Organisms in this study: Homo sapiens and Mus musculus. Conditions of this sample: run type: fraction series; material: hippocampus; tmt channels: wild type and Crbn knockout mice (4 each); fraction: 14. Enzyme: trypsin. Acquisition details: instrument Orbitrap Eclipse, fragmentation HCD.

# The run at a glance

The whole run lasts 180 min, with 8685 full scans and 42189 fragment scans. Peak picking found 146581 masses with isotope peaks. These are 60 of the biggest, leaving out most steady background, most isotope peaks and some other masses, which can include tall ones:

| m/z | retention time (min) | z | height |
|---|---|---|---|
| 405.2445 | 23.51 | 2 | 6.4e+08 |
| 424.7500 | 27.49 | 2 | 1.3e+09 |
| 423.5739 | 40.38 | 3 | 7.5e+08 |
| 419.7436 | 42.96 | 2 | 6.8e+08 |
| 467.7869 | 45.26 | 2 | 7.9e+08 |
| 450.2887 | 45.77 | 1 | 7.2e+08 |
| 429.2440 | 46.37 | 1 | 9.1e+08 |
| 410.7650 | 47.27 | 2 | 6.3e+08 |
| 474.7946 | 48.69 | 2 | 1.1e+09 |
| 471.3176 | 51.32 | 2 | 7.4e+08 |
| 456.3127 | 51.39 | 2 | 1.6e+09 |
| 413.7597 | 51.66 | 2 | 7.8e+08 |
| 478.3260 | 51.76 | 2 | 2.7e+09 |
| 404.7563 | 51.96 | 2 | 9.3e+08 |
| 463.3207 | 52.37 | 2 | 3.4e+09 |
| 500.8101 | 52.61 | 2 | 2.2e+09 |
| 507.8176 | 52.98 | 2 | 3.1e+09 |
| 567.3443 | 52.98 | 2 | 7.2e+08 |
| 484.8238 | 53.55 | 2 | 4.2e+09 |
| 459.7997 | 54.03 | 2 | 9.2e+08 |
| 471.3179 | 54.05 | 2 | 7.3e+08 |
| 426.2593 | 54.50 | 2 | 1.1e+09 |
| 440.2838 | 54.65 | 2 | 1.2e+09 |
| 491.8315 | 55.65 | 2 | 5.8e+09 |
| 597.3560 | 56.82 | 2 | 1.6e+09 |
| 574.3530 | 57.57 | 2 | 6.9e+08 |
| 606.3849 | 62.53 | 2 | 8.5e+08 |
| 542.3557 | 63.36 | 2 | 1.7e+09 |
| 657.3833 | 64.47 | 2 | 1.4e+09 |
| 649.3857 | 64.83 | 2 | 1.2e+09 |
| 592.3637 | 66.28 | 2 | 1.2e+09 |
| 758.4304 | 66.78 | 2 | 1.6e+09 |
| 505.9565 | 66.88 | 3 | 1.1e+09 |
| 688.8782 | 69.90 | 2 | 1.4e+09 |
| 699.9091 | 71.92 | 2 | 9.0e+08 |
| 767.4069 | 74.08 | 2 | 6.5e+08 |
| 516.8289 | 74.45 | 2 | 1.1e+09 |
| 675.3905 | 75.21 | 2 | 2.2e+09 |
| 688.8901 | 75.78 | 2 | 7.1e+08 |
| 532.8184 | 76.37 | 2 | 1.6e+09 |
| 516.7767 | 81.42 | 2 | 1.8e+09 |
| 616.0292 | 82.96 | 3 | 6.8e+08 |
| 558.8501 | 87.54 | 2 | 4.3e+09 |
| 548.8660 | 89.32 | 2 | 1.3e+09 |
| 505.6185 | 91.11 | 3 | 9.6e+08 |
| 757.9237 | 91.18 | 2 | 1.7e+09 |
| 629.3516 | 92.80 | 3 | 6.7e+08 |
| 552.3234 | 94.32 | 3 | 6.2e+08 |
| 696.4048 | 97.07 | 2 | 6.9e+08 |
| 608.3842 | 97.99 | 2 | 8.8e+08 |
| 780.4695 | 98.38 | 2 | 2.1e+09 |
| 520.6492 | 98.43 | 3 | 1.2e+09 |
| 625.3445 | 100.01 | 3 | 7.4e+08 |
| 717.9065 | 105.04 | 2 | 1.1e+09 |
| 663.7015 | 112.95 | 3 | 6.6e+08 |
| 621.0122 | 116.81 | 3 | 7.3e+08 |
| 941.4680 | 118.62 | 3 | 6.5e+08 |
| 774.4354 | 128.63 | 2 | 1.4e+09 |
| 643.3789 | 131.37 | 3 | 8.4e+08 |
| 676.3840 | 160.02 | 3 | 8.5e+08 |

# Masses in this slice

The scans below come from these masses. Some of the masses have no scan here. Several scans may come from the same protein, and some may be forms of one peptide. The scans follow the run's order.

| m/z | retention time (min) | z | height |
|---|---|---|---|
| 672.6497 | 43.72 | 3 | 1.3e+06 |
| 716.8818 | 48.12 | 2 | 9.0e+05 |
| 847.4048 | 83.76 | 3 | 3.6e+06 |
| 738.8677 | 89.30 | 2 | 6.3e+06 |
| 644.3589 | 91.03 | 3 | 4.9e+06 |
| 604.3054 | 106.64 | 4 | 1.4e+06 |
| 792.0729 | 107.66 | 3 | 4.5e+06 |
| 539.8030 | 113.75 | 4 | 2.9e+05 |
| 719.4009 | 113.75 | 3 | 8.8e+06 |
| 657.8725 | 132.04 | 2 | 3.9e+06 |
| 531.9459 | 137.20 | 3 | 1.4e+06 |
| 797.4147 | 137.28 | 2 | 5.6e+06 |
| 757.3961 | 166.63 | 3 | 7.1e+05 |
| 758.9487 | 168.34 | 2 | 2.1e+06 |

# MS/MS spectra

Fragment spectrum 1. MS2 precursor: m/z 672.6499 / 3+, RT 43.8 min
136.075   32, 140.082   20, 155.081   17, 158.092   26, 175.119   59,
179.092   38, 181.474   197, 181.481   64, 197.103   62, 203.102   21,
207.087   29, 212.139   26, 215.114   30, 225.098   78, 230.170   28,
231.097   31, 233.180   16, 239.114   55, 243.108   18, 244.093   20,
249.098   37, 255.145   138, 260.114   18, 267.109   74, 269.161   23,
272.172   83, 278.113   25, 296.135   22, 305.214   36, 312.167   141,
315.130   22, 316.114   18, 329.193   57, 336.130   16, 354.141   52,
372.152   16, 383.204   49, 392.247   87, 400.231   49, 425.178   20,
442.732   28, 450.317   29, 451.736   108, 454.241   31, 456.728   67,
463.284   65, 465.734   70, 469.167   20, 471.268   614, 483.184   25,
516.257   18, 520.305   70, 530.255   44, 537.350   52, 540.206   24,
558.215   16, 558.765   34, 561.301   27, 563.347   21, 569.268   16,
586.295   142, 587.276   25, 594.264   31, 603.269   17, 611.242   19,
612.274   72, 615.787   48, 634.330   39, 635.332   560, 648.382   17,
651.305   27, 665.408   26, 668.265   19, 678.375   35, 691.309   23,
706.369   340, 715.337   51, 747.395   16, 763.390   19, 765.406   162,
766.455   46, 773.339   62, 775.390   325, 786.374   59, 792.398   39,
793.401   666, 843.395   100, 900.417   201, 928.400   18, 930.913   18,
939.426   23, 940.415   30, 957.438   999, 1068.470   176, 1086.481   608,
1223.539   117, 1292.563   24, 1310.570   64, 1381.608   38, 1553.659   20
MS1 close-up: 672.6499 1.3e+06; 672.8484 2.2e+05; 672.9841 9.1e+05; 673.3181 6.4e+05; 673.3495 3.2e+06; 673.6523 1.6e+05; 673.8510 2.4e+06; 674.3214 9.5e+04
Peptide candidates:
- [+304.2071]-SAGDASHEGGGAEDAAGPR - very high
From: Formin-2 (Fmn2, Q9JL04)
Labelled peaks:
- y11, 957.438
- b6, 793.401
- y5, 471.268
- y12, 1086.481
- b4, 635.332
- b5, 706.369
- b6-H2O, 775.390
- y10, 900.417
- y12-H2O, 1068.470
- a6, 765.406
- y6, 586.295
- y3-NH3, 312.167
- y2-NH3, 255.145
- y13, 1223.539
- y9, 843.395
- b1, 392.247
- y2, 272.172
- int(SH), 225.098
- int(HE), 267.109
- y13++, 612.274
- b3, 520.305
- b7++, 465.734
- b7-H2O++, 456.728
- b2, 463.284
- y14, 1310.570
- int(SH-CO), 197.103
- b14++, 773.339
- y1, 175.119
- y8, 786.374
- y3, 329.193
- int(HE-CO), 239.114
- int(SHE), 354.141
- y7, 715.337
- y4, 400.231
- y4-NH3, 383.204
- b11++, 615.787
- b8++, 530.255
- y15, 1381.608
- int(HE-H2O), 249.098
- intact tag, 305.214
- a5, 678.375
- b9++, 558.765
- y5-NH3, 454.241
- y11-NH3, 940.415
- int(SH-H2O), 207.087
- b12++, 651.305
- y1-NH3, 158.092
- b10++, 587.276
- y14-H2O, 1292.563
- y11-H2O, 939.426
- y15++, 691.309
- int(AGDA), 315.130
- int(ASH), 296.135
- int(AGD), 244.093
- int(ASHE), 425.178
- y17, 1553.659
- int(GGGA), 243.108
- int(AED), 316.114
- int(GP), 155.081
- y13-H2O++, 603.269
- int(SHE-H2O), 336.130
- y6-NH3, 569.268

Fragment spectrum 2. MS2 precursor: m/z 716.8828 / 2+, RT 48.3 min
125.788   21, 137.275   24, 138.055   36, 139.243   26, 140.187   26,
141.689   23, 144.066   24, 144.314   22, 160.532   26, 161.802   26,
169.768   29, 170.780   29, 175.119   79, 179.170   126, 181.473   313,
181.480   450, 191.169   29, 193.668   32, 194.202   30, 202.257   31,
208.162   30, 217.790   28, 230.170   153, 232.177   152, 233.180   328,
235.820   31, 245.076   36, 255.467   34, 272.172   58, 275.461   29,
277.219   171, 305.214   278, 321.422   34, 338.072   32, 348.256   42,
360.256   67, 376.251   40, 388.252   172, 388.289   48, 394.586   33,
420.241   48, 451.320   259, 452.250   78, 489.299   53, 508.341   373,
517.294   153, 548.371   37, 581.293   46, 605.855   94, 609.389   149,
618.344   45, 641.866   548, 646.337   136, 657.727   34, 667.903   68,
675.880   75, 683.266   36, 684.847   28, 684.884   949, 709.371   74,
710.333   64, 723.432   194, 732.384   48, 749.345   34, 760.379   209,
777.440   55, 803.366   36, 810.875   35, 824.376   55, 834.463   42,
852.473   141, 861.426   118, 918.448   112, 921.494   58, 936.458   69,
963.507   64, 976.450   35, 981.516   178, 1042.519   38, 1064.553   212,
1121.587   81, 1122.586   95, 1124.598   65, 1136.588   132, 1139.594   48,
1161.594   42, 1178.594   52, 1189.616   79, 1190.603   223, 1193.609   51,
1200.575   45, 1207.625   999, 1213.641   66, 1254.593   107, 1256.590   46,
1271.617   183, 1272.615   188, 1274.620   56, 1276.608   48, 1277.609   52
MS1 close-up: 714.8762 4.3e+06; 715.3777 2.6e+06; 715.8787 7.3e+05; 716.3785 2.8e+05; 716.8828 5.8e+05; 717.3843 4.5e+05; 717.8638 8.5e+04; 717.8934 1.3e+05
Peptide candidates:
- [+304.2071]-M[+15.9949]EENTGK[+304.2071] - very high
From: cGMP-specific 3',5'-cyclic phosphodiesterase (Pde5a, Q8CG03)
Labelled peaks:
- p-CH4SO++, 684.884
- y2, 508.341
- intact tag, 305.214
- y1, 451.320
- b4-CH4SO, 760.379
- y4, 723.432
- y6, 981.516
- b2-CH4SO, 517.294
- y3, 609.389
- y5, 852.473
- b3-CH4SO, 646.337
- b5-CH4SO, 861.426
- b6-CH4SO, 918.448
- b1, 452.250
- y6-H2O, 963.507
- b3, 710.333
- b4, 824.376
- b2, 581.293
- y5-H2O, 834.463

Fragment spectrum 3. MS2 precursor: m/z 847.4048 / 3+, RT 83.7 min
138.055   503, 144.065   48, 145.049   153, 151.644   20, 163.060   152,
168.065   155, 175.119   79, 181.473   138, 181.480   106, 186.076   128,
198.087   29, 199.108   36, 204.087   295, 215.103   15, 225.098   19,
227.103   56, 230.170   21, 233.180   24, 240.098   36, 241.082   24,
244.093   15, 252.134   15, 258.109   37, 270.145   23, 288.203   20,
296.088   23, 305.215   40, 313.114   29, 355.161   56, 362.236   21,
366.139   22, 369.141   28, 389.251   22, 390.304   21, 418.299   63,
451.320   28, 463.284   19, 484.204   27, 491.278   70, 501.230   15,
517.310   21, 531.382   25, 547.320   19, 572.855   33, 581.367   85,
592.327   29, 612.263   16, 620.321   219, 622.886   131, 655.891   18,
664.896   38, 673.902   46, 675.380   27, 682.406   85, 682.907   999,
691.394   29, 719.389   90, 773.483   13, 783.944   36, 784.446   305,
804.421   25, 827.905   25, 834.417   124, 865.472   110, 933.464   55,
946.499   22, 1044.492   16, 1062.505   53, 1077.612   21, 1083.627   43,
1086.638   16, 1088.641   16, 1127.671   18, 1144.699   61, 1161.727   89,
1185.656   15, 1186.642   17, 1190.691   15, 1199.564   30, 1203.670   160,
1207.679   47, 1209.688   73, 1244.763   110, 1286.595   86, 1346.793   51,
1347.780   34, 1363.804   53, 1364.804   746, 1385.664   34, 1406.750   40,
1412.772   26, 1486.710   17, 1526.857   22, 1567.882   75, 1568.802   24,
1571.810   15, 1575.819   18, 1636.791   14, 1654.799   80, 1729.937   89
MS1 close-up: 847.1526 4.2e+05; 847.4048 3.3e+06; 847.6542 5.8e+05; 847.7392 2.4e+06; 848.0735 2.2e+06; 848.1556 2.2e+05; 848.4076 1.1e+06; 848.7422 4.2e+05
Peptide candidates:
- [+304.2071]-LLN[+1378.4757]QTLR - high
From: Prenylcysteine oxidase 1 (Pcyox1, Q9CQF9)
Labelled peaks:
- Y1++, 682.907
- Y1, 1364.804
- HexNAc fragment oxonium, 138.055
- Y2++, 784.446
- HexNAc oxonium, 204.087
- HexNAc-2H2O oxonium, 168.065
- HexNAc-H2O oxonium, 186.076
- Y3++, 865.472
- Y0, 1161.727
- Y3, 1729.937
- Y0++, 581.367
- y1, 175.119
- Y2, 1567.882
- b1, 418.299
- HexNAc fragment oxonium, 144.065
- intact tag, 305.215
- b2, 531.382
- HexHexNAc oxonium, 366.139
- Y4++, 946.499
- y3, 389.251
- a1, 390.304
- y4, 517.310
- y2, 288.203
- b4, 773.483

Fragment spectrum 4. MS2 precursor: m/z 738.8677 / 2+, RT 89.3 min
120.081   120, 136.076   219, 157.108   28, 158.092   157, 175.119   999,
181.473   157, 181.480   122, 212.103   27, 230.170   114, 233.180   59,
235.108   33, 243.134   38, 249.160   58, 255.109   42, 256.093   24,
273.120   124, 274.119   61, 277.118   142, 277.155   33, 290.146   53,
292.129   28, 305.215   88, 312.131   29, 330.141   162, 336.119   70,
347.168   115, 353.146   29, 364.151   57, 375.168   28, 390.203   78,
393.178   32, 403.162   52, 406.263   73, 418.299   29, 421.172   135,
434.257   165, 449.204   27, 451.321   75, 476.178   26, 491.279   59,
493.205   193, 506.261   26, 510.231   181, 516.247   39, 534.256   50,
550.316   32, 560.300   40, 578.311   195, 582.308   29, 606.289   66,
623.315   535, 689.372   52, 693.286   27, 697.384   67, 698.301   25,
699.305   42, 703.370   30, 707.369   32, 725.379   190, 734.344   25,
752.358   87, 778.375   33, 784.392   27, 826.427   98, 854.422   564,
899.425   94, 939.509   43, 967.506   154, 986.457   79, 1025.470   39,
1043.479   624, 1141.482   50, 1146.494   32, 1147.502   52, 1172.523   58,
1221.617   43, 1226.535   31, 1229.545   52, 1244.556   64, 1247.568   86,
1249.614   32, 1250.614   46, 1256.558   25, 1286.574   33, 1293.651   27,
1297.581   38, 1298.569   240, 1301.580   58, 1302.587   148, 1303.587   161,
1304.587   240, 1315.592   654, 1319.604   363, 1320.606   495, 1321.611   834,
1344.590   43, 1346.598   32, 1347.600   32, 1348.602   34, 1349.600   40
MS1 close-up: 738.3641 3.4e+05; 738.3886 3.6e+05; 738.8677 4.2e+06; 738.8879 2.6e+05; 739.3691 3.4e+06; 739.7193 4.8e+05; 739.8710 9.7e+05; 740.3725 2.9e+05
Peptide candidates:
- [+304.2071]-EGSFELYGDR - very high
From: Protein OSCP1 (Oscp1, Q8BHW2)
Labelled peaks:
- y1, 175.119
- y9, 1043.479
- b5, 854.422
- y5, 623.315
- Y immonium, 136.076
- b3, 578.311
- y4-NH3, 493.205
- b4, 725.379
- y4, 510.231
- b1, 434.257
- y3-NH3, 330.141
- y1-NH3, 158.092
- b6, 967.506
- int(FE), 277.118
- int(GSFE), 421.172
- y2-NH3, 273.120
- F immonium, 120.081
- y3, 347.168
- a5, 826.427
- y7, 899.425
- intact tag, 305.215
- y6, 752.358
- y8, 986.457
- int(FEL), 390.203
- a1, 406.263
- int(YGD), 336.119
- a4, 697.384
- y5-NH3, 606.289
- int(GSF-H2O), 274.119
- b2, 491.279
- int(LY-CO), 249.160
- int(SFE), 364.151
- y2, 290.146
- a6, 939.509
- b3-H2O, 560.300
- y9-H2O, 1025.470
- int(EL), 243.134
- int(LY), 277.155
- int(SF), 235.108
- b4-H2O, 707.369
- a3, 550.316
- y1-H2O, 157.108
- int(GSF), 292.129
- int(LYGD), 449.204
- y6-H2O, 734.344

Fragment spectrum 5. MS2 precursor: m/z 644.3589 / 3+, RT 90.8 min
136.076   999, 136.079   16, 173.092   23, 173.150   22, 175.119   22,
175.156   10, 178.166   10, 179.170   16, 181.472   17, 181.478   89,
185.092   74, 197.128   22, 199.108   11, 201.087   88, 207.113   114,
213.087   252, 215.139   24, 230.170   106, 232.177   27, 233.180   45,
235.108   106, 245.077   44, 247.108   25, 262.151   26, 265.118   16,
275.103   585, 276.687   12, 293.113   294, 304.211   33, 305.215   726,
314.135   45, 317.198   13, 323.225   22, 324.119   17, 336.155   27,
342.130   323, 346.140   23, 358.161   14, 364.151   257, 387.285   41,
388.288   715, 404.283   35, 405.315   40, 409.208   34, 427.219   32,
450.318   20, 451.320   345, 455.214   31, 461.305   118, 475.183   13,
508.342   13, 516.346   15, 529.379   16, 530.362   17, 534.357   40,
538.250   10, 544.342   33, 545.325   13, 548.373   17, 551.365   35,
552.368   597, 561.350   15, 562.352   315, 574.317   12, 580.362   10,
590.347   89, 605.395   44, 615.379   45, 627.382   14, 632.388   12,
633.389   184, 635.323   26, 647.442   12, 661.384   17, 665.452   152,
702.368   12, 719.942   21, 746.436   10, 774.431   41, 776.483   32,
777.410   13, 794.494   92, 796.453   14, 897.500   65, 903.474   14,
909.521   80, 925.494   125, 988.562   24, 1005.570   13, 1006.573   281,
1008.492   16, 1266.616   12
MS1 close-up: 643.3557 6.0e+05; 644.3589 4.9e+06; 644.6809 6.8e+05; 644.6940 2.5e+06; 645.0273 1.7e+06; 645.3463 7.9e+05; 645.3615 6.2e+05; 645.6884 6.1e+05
Peptide candidates:
- [+42.0106]-SYAEK[+304.2071]PDEITK[+304.2071] - very high
From: Glucose-induced degradation protein 8 homolog (Gid8, Q9D7M1)
Labelled peaks:
- Y immonium, 136.076
- intact tag, 305.215
- y2, 552.368
- b2-H2O, 275.103
- y1, 451.320
- int(PDE), 342.130
- int(EK[+304.2071]), 562.352
- b2, 293.113
- y6, 1006.573
- b3, 364.151
- int(PD), 213.087
- int(AEK[+304.2071]), 633.389
- y3, 665.452
- b5, 925.494
- int(YA-CO), 207.113
- int(YA), 235.108
- y4, 794.494
- int(AE), 201.087
- y5, 909.521
- int(PD-CO), 185.092
- a5, 897.500
- int(AEK[+304.2071]-H2O), 615.379
- int(DE), 245.077
- int(EK[+304.2071]PD), 774.431
- y2-H2O, 534.357
- int(EK[+304.2071]-H2O), 544.342
- y4-H2O, 776.483
- int(PDEI), 455.214
- a3, 336.155
- int(IT), 215.139
- y6-H2O, 988.562
- b3-H2O, 346.140
- int(AE-CO), 173.092
- int(IT-H2O), 197.128
- y7++, 719.942
- int(K[+304.2071]P), 530.362
- int(PDE-H2O), 324.119
- a2, 265.118
- int(DEI), 358.161
- int(YAEK[+304.2071]), 796.453
- b4-H2O, 475.183
- b8, 1266.616
- y3-H2O, 647.442
- y2++, 276.687

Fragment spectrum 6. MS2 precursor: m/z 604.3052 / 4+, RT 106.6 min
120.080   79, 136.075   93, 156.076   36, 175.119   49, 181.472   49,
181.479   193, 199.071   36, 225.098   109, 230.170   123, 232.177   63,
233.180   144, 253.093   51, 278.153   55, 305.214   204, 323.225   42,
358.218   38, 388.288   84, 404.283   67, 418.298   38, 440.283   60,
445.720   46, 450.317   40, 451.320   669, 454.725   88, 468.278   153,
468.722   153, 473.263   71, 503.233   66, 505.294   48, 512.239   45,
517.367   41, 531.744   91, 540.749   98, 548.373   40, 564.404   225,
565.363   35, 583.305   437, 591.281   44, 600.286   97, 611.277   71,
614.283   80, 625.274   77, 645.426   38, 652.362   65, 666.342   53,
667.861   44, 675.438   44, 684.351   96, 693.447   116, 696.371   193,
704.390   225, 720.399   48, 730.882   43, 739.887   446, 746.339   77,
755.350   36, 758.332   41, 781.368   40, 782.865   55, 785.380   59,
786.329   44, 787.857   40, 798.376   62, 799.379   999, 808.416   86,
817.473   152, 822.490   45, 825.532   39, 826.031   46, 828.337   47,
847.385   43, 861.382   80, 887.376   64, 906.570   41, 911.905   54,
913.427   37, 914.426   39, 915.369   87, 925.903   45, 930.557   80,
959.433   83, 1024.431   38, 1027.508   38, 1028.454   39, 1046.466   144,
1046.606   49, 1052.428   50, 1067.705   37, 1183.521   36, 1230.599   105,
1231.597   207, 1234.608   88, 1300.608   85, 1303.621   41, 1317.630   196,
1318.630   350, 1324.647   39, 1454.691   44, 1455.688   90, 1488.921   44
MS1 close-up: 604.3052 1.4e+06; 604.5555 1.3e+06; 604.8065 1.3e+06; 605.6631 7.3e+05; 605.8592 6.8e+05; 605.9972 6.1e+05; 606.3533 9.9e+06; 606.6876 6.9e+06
Peptide candidates:
- [+304.2071]-YDTDHSGFIETEELK[+304.2071] and a sodium ion in place of a proton (+21.982 Da), position not fixed by the fragments - high
From: Calbindin (Calb1, P12658)
Labelled peaks:
- b4, 799.379
- y1, 451.320
- y10++, 739.887
- b2, 583.305
- y2, 564.404
- intact tag, 305.214
- y9++, 696.371
- b1, 468.278
- b5++, 468.722
- y3, 693.447
- int(HS), 225.098
- b7++, 540.749
- b3, 684.351
- Y immonium, 136.075
- b7-H2O++, 531.744
- y11++, 808.416
- b12++, 861.382
- b8++, 614.283
- F immonium, 120.080
- b10++, 746.339
- b6-H2O++, 503.233
- a1, 440.283
- b3-H2O, 666.342
- int(DH), 253.093
- b6++, 512.239
- b13++, 925.903
- y4, 822.490
- y3-H2O, 675.438
- y8++, 667.861
- y10-H2O++, 730.882
- b4-H2O, 781.368
- b11-H2O++, 787.857

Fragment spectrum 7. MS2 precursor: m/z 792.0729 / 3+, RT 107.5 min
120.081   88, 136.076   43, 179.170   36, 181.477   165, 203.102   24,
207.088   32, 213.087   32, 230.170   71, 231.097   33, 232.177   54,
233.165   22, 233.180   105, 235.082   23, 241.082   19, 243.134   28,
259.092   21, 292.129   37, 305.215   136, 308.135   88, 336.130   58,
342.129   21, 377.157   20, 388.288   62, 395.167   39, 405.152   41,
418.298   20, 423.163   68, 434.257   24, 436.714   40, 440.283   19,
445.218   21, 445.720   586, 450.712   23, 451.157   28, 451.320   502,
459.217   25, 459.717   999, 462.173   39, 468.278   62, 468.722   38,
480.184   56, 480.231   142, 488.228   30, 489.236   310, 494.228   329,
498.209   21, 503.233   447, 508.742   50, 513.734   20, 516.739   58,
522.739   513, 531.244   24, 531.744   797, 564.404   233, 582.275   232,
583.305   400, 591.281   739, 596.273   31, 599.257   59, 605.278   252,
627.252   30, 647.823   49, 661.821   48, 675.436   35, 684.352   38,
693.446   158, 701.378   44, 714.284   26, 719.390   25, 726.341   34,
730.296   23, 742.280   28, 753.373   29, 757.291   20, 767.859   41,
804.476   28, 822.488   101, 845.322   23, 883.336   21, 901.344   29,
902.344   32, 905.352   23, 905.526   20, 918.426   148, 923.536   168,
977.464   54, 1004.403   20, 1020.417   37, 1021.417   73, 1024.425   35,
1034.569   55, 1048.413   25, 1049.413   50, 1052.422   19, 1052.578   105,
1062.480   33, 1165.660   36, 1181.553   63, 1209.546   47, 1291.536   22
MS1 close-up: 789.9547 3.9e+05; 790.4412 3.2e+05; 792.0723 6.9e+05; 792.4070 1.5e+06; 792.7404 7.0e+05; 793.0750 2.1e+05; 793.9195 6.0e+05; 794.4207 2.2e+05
Relative to scan 6, the neutral mass is about 39.99 Da lighter. Recurring here: scan 6's b1, b2, b3, y1, y2, y3 and y4. Shifted by that mass, divided by the ion's charge: that scan's b10++ to 726.341.
Peptide candidates:
- [+304.2071]-YDTD[-18.0106]HSGFIETEELK[+304.2071] - moderate
- [+304.2071]-YDT[-18.0106]DHSGFIETEELK[+304.2071] - very low
Positional isomers that this scan does not fully resolve.
From: Calbindin (Calb1, P12658)
Labelled peaks under the best match:
- b5++, 459.717
- b7++, 531.744
- b7-H2O++, 522.739
- y1, 451.320
- b6++, 503.233
- b2, 583.305
- b6-H2O++, 494.228
- b8++, 605.278
- y2, 564.404
- y5, 923.536
- y3, 693.446
- b5, 918.426
- intact tag, 305.215
- y6, 1052.578
- y4, 822.488
- F immonium, 120.081
- int(TD[-18.0106]HS), 423.163
- a8, 1181.553
- b1, 468.278
- int(TD[-18.0106]H), 336.130
- y6-H2O, 1034.569
- b9++, 661.821
- b8, 1209.546
- Y immonium, 136.076
- b11-H2O++, 767.859
- b3, 684.352
- int(SGF), 292.129
- y7, 1165.660
- y3-H2O, 675.436
- b10++, 726.341
- int(ET), 231.097
- b7, 1062.480
- int(D[-18.0106]H-CO), 207.088
- int(ET-H2O), 213.087
- b8-H2O++, 596.273
- y4-H2O, 804.476
- int(IE), 243.134
- int(DTD[-18.0106]H), 451.157
- int(ET-CO), 203.102
- int(D[-18.0106]H), 235.082
- b5-H2O++, 450.712
- int(EE), 259.092
- y5-H2O, 905.526
- int(EE-H2O), 241.082
- a1, 440.283

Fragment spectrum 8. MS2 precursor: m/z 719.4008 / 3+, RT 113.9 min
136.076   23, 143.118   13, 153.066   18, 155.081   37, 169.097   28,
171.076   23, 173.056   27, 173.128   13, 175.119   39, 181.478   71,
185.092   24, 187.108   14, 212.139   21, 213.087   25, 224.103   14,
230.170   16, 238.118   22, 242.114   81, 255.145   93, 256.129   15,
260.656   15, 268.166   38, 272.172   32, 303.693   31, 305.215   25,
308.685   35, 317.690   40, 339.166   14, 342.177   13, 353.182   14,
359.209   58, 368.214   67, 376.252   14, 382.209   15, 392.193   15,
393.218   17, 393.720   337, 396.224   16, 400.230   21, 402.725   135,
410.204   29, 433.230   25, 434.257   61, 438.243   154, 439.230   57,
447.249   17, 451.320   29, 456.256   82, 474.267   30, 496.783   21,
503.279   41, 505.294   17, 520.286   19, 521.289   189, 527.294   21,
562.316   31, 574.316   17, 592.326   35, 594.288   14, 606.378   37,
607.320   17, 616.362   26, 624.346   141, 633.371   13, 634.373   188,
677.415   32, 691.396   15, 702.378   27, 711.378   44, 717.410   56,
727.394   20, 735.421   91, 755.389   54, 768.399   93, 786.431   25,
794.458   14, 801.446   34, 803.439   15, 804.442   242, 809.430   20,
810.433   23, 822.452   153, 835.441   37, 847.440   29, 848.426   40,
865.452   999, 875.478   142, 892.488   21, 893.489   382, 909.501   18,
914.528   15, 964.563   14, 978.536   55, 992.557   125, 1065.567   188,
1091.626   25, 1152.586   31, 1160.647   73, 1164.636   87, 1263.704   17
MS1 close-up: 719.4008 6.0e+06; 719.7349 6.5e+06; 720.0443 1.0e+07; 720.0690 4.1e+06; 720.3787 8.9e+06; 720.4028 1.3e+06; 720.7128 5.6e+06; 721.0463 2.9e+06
Peptide candidates:
- [+304.2071]-ESITSAVVSLPGSPAPSPR - very high
From: Formin-2 (Fmn2, Q9JL04)
Labelled peaks:
- y9, 865.452
- b6, 893.489
- b5-H2O, 804.442
- b2, 521.289
- y11, 1065.567
- b3, 634.373
- y4-H2O, 438.243
- b5, 822.452
- b6-H2O, 875.478
- y6, 624.346
- b7, 992.557
- y8, 768.399
- y2-NH3, 255.145
- b4, 735.421
- y12, 1164.636
- y4, 456.256
- int(PGS), 242.114
- b9-H2O, 1160.647
- b1, 434.257
- y4-NH3, 439.230
- b4-H2O, 717.410
- y10, 978.536
- y7, 711.378
- b2-H2O, 503.279
- y9-NH3, 848.426
- y1, 175.119
- int(LPG), 268.166
- int(PG), 155.081
- a3, 606.378
- y2, 272.172
- int(PGSPA), 410.204
- y9-H2O, 847.440
- int(PA), 169.097
- b3-H2O, 616.362
- y9++, 433.230
- intact tag, 305.215
- b8, 1091.626
- int(SP), 185.092
- int(SPA-H2O), 238.118
- y5, 527.294
- y6-NH3, 607.320
- y13, 1263.704
- int(SPA), 256.129
- a7, 964.563
- a5, 794.458
- int(PGSP), 339.166
- int(VS), 187.108
- int(SPAP), 353.182
- int(PGS-H2O), 224.103
- y3-NH3, 342.177

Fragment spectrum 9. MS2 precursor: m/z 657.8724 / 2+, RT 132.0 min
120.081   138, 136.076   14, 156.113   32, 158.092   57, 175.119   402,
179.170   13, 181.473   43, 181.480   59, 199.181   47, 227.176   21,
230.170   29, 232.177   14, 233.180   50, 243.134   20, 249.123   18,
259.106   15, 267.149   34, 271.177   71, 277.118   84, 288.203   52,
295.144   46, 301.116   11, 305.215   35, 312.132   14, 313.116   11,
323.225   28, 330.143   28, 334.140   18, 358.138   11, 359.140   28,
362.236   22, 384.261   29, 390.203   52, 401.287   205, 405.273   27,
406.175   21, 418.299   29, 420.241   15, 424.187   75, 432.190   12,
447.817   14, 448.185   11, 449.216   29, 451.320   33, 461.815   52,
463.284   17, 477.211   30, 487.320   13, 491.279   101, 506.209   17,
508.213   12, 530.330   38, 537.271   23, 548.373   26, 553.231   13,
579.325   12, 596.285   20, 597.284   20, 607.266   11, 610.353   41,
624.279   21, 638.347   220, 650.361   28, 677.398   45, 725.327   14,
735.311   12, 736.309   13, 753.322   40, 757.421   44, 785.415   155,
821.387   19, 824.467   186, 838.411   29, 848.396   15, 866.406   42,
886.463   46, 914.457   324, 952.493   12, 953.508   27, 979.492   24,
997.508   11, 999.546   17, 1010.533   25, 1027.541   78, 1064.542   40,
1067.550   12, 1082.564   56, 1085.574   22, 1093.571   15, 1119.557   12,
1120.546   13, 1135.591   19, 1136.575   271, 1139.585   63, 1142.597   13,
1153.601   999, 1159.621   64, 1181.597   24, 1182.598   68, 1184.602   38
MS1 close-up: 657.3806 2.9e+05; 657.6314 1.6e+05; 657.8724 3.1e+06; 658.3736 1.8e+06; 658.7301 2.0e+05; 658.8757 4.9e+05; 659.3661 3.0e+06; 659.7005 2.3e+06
Peptide candidates:
- [+304.2071]-GEFFELIR - very high
From: cGMP-specific 3',5'-cyclic phosphodiesterase (Pde5a, Q8CG03)
Labelled peaks:
- y1, 175.119
- b5, 914.457
- b3, 638.347
- y3, 401.287
- y6, 824.467
- b4, 785.415
- F immonium, 120.081
- b2, 491.279
- b6, 1027.541
- int(EFF), 424.187
- y2-NH3, 271.177
- y1-NH3, 158.092
- y2, 288.203
- int(FEL), 390.203
- a5, 886.463
- y5, 677.398
- a4, 757.421
- a3, 610.353
- y4, 530.330
- intact tag, 305.215
- y3-NH3, 384.261
- y7, 953.508
- int(FFEL), 537.271
- b1, 362.236
- int(EFF-H2O), 406.175
- a2, 463.284
- a6, 999.546
- int(EFFE), 553.231

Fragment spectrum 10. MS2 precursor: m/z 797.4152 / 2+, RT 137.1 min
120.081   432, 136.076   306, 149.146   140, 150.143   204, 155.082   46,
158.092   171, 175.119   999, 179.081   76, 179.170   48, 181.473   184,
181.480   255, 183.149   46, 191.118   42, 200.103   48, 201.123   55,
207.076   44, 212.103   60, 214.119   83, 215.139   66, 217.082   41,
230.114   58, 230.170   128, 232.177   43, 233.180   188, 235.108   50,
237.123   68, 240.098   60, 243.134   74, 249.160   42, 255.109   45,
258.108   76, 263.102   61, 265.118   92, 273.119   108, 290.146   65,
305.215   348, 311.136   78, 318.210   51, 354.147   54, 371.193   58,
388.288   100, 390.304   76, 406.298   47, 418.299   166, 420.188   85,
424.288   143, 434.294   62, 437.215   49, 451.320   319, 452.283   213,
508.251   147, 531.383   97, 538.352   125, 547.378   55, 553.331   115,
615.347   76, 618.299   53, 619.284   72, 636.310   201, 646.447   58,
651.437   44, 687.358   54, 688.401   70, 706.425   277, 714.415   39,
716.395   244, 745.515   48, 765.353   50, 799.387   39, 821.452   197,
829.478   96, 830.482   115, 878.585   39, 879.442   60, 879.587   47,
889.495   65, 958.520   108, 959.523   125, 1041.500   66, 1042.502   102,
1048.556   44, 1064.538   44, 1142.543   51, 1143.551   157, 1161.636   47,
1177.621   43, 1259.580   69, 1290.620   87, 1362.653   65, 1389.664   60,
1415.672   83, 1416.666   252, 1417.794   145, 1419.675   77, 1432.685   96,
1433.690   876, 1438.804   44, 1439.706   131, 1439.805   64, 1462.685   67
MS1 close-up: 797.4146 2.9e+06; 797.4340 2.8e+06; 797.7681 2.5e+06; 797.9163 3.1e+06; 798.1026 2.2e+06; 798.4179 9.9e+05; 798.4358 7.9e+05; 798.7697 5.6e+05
Peptide candidates:
- [+304.2071]-FTYLEQAFDR - very high
From: BTB/POZ domain-containing protein KCTD8 (Kctd8, Q50H33)
Labelled peaks:
- y1, 175.119
- F immonium, 120.081
- intact tag, 305.215
- Y immonium, 136.076
- b3, 716.395
- b1, 452.283
- y5, 636.310
- y1-NH3, 158.092
- y4, 508.251
- a1, 424.288
- b5 M+1, 959.523
- b2, 553.331
- b5, 958.520
- y2-NH3, 273.119
- b4, 829.478
- y3-NH3, 420.188
- y5-NH3, 619.284
- a3, 688.401
- y8, 1041.500
- y2, 290.146
- int(LEQ), 371.193
- y5-H2O, 618.299
- y9, 1142.543
- y6, 765.353
- y3, 437.215
Apparently also in the isolation window: [+304.2071]-LLQDDITFGLR, charge 2, m/z 797.96; its peaks: b2 531.383, y6 706.425, y7 821.452, b5 889.495, y9 1064.538, y10 1177.621

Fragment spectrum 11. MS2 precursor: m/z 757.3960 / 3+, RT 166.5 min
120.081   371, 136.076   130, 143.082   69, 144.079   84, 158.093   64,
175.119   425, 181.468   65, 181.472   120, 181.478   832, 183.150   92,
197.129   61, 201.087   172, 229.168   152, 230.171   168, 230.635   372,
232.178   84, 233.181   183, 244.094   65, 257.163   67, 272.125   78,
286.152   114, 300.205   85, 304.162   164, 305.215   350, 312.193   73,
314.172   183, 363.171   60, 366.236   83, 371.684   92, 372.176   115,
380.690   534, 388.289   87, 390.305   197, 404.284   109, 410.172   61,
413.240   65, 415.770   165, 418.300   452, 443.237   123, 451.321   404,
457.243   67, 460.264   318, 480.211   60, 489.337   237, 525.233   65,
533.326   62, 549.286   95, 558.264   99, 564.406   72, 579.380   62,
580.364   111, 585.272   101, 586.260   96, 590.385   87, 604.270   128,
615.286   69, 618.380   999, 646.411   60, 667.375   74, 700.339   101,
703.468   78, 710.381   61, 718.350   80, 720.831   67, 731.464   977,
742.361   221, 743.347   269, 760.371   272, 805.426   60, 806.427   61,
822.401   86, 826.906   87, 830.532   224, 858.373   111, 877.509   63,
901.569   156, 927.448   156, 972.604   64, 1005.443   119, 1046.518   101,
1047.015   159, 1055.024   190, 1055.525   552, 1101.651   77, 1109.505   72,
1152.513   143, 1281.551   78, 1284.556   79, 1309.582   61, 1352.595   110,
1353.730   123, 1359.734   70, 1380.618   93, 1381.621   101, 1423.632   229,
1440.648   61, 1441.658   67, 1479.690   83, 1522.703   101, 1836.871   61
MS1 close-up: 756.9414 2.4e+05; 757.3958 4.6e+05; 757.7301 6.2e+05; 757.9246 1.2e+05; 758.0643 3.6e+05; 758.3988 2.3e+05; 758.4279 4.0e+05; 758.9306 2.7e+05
Peptide candidates:
- [+304.2071]-IAELVAAEFFDQGDRER - very high
From: cGMP-specific 3',5'-cyclic phosphodiesterase (Pde5a, Q8CG03)
Labelled peaks:
- b3, 618.380
- b4, 731.464
- y6++, 380.690
- b1, 418.300
- y1, 175.119
- y3++, 230.635
- F immonium, 120.081
- intact tag, 305.215
- y3, 460.264
- y6, 760.371
- y6-NH3, 743.347
- b2, 489.337
- y12-NH3, 1423.632
- b5, 830.532
- y6-H2O, 742.361
- a1, 390.305
- int(AEL), 314.172
- int(AE), 201.087
- y2, 304.162
- b6, 901.569
- y9-NH3, 1152.513
- y3-NH3, 443.237
- y8-NH3, 1005.443
- y6-NH3++, 372.176
- y2-H2O, 286.152
- y7-NH3, 858.373
- y11-NH3, 1352.595
- y13-NH3, 1522.703
- y9++, 585.272
- y4-NH3, 558.264
- y6-H2O++, 371.684
- y14++, 826.906
- a3, 590.385
- a4, 703.468
- int(AAE), 272.125
- y10-NH3, 1281.551
- b8, 1101.651
- y5-NH3, 615.286
- int(AA), 143.082
- y12++, 720.831
- y12 M+1, 1441.658
- int(AELV), 413.240
- int(DQ), 244.094
- y1-NH3, 158.093
- b7, 972.604
- int(FFD), 410.172
- y12, 1440.648

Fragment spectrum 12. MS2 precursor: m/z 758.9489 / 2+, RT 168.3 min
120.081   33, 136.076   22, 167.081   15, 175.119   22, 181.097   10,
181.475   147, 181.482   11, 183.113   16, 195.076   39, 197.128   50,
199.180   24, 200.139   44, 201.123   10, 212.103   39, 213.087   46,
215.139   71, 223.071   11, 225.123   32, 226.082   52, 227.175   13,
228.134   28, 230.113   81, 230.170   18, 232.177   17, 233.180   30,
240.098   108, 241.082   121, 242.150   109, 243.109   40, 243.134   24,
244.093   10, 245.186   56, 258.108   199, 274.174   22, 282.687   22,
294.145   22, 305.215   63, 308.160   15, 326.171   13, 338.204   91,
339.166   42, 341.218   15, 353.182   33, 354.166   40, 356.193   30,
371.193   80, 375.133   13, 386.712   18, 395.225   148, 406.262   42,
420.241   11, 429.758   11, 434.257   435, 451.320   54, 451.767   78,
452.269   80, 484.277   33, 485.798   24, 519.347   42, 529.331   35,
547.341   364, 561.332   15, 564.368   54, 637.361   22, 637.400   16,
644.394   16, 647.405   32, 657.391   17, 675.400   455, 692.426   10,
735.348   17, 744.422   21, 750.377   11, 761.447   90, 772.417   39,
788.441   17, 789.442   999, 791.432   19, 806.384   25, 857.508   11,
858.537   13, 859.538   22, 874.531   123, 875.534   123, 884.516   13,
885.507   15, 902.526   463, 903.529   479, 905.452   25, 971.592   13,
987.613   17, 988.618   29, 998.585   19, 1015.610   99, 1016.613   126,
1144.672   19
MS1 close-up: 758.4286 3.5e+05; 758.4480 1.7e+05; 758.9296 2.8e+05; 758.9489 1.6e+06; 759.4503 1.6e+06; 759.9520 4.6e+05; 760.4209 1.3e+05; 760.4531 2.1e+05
Peptide candidates:
- [+304.2071]-ELQNLIQELL - very high
From: Calbindin (Calb1, P12658)
Labelled peaks:
- b4, 789.442
- b5 M+1, 903.529
- b5, 902.526
- b3, 675.400
- b1, 434.257
- b2, 547.341
- int(QE), 258.108
- b6 M+1, 1016.613
- a5 M+1, 875.534
- a5, 874.531
- int(LQ), 242.150
- int(QE-H2O), 240.098
- b6, 1015.610
- a4, 761.447
- int(QE-CO), 230.113
- int(IQE), 371.193
- int(EL-CO), 215.139
- intact tag, 305.215
- y2, 245.186
- int(NL-CO), 200.139
- a2, 519.347
- a1, 406.262
- int(QN), 243.109
- b4-NH3, 772.417
- b2-H2O, 529.331
- y4-H2O, 484.277
- int(IQE-H2O), 353.182
- a3, 647.405
- int(EL-H2O), 225.123
- int(LQN), 356.193
- int(NL), 228.134
- int(EL), 243.134
- b6-NH3, 998.585
- a6, 987.613
- b3-H2O, 657.391
- int(NLI), 341.218
- b5-NH3, 885.507
- b5-H2O, 884.516
- y2-H2O, 227.175

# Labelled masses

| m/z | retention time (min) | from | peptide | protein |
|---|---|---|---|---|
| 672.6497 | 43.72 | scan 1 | [+304.2071]-SAGDASHEGGGAEDAAGPR | Fmn2 |
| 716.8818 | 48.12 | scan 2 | [+304.2071]-M[+15.9949]EENTGK[+304.2071] | Pde5a |
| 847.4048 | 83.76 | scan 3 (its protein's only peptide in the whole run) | [+304.2071]-LLN[+1378.4757]QTLR | Pcyox1 (rests on one peptide) |
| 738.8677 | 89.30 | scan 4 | [+304.2071]-EGSFELYGDR | Oscp1 |
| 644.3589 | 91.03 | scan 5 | [+42.0106]-SYAEK[+304.2071]PDEITK[+304.2071] | Gid8 |
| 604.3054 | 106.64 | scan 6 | [+304.2071]-YDTDHSGFIETEELK[+304.2071] with a sodium ion in place of a proton (+21.982 Da) (unlocalised) | Calb1 |
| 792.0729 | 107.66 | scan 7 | [+304.2071]-YDTD[-18.0106]HSGFIETEELK[+304.2071] (site uncertain) | Calb1 |
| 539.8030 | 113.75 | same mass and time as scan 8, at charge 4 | [+304.2071]-ESITSAVVSLPGSPAPSPR | Fmn2 |
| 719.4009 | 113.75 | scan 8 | [+304.2071]-ESITSAVVSLPGSPAPSPR | Fmn2 |
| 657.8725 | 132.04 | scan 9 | [+304.2071]-GEFFELIR | Pde5a |
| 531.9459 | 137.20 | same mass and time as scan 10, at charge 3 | [+304.2071]-FTYLEQAFDR | Kctd8 |
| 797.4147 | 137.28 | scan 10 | [+304.2071]-FTYLEQAFDR | Kctd8 |
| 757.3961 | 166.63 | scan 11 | [+304.2071]-IAELVAAEFFDQGDRER | Pde5a |
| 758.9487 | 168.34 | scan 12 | [+304.2071]-ELQNLIQELL | Calb1 |

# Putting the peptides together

- Scans 1 and 8: 2 peptides of Formin-2 (Fmn2, Q9JL04). These scans cover residues 11-29 and 365-383 of its 1578 residues.
- Scans 2, 9 and 11: 3 peptides of cGMP-specific 3',5'-cyclic phosphodiesterase (Pde5a, Q8CG03). These scans cover residues 464-470, 723-730 and 768-784 of its 865 residues.
- Scans 6, 7 and 12: 2 peptides of Calbindin (Calb1, P12658). These scans cover residues 35-44 and 110-124 of its 261 residues.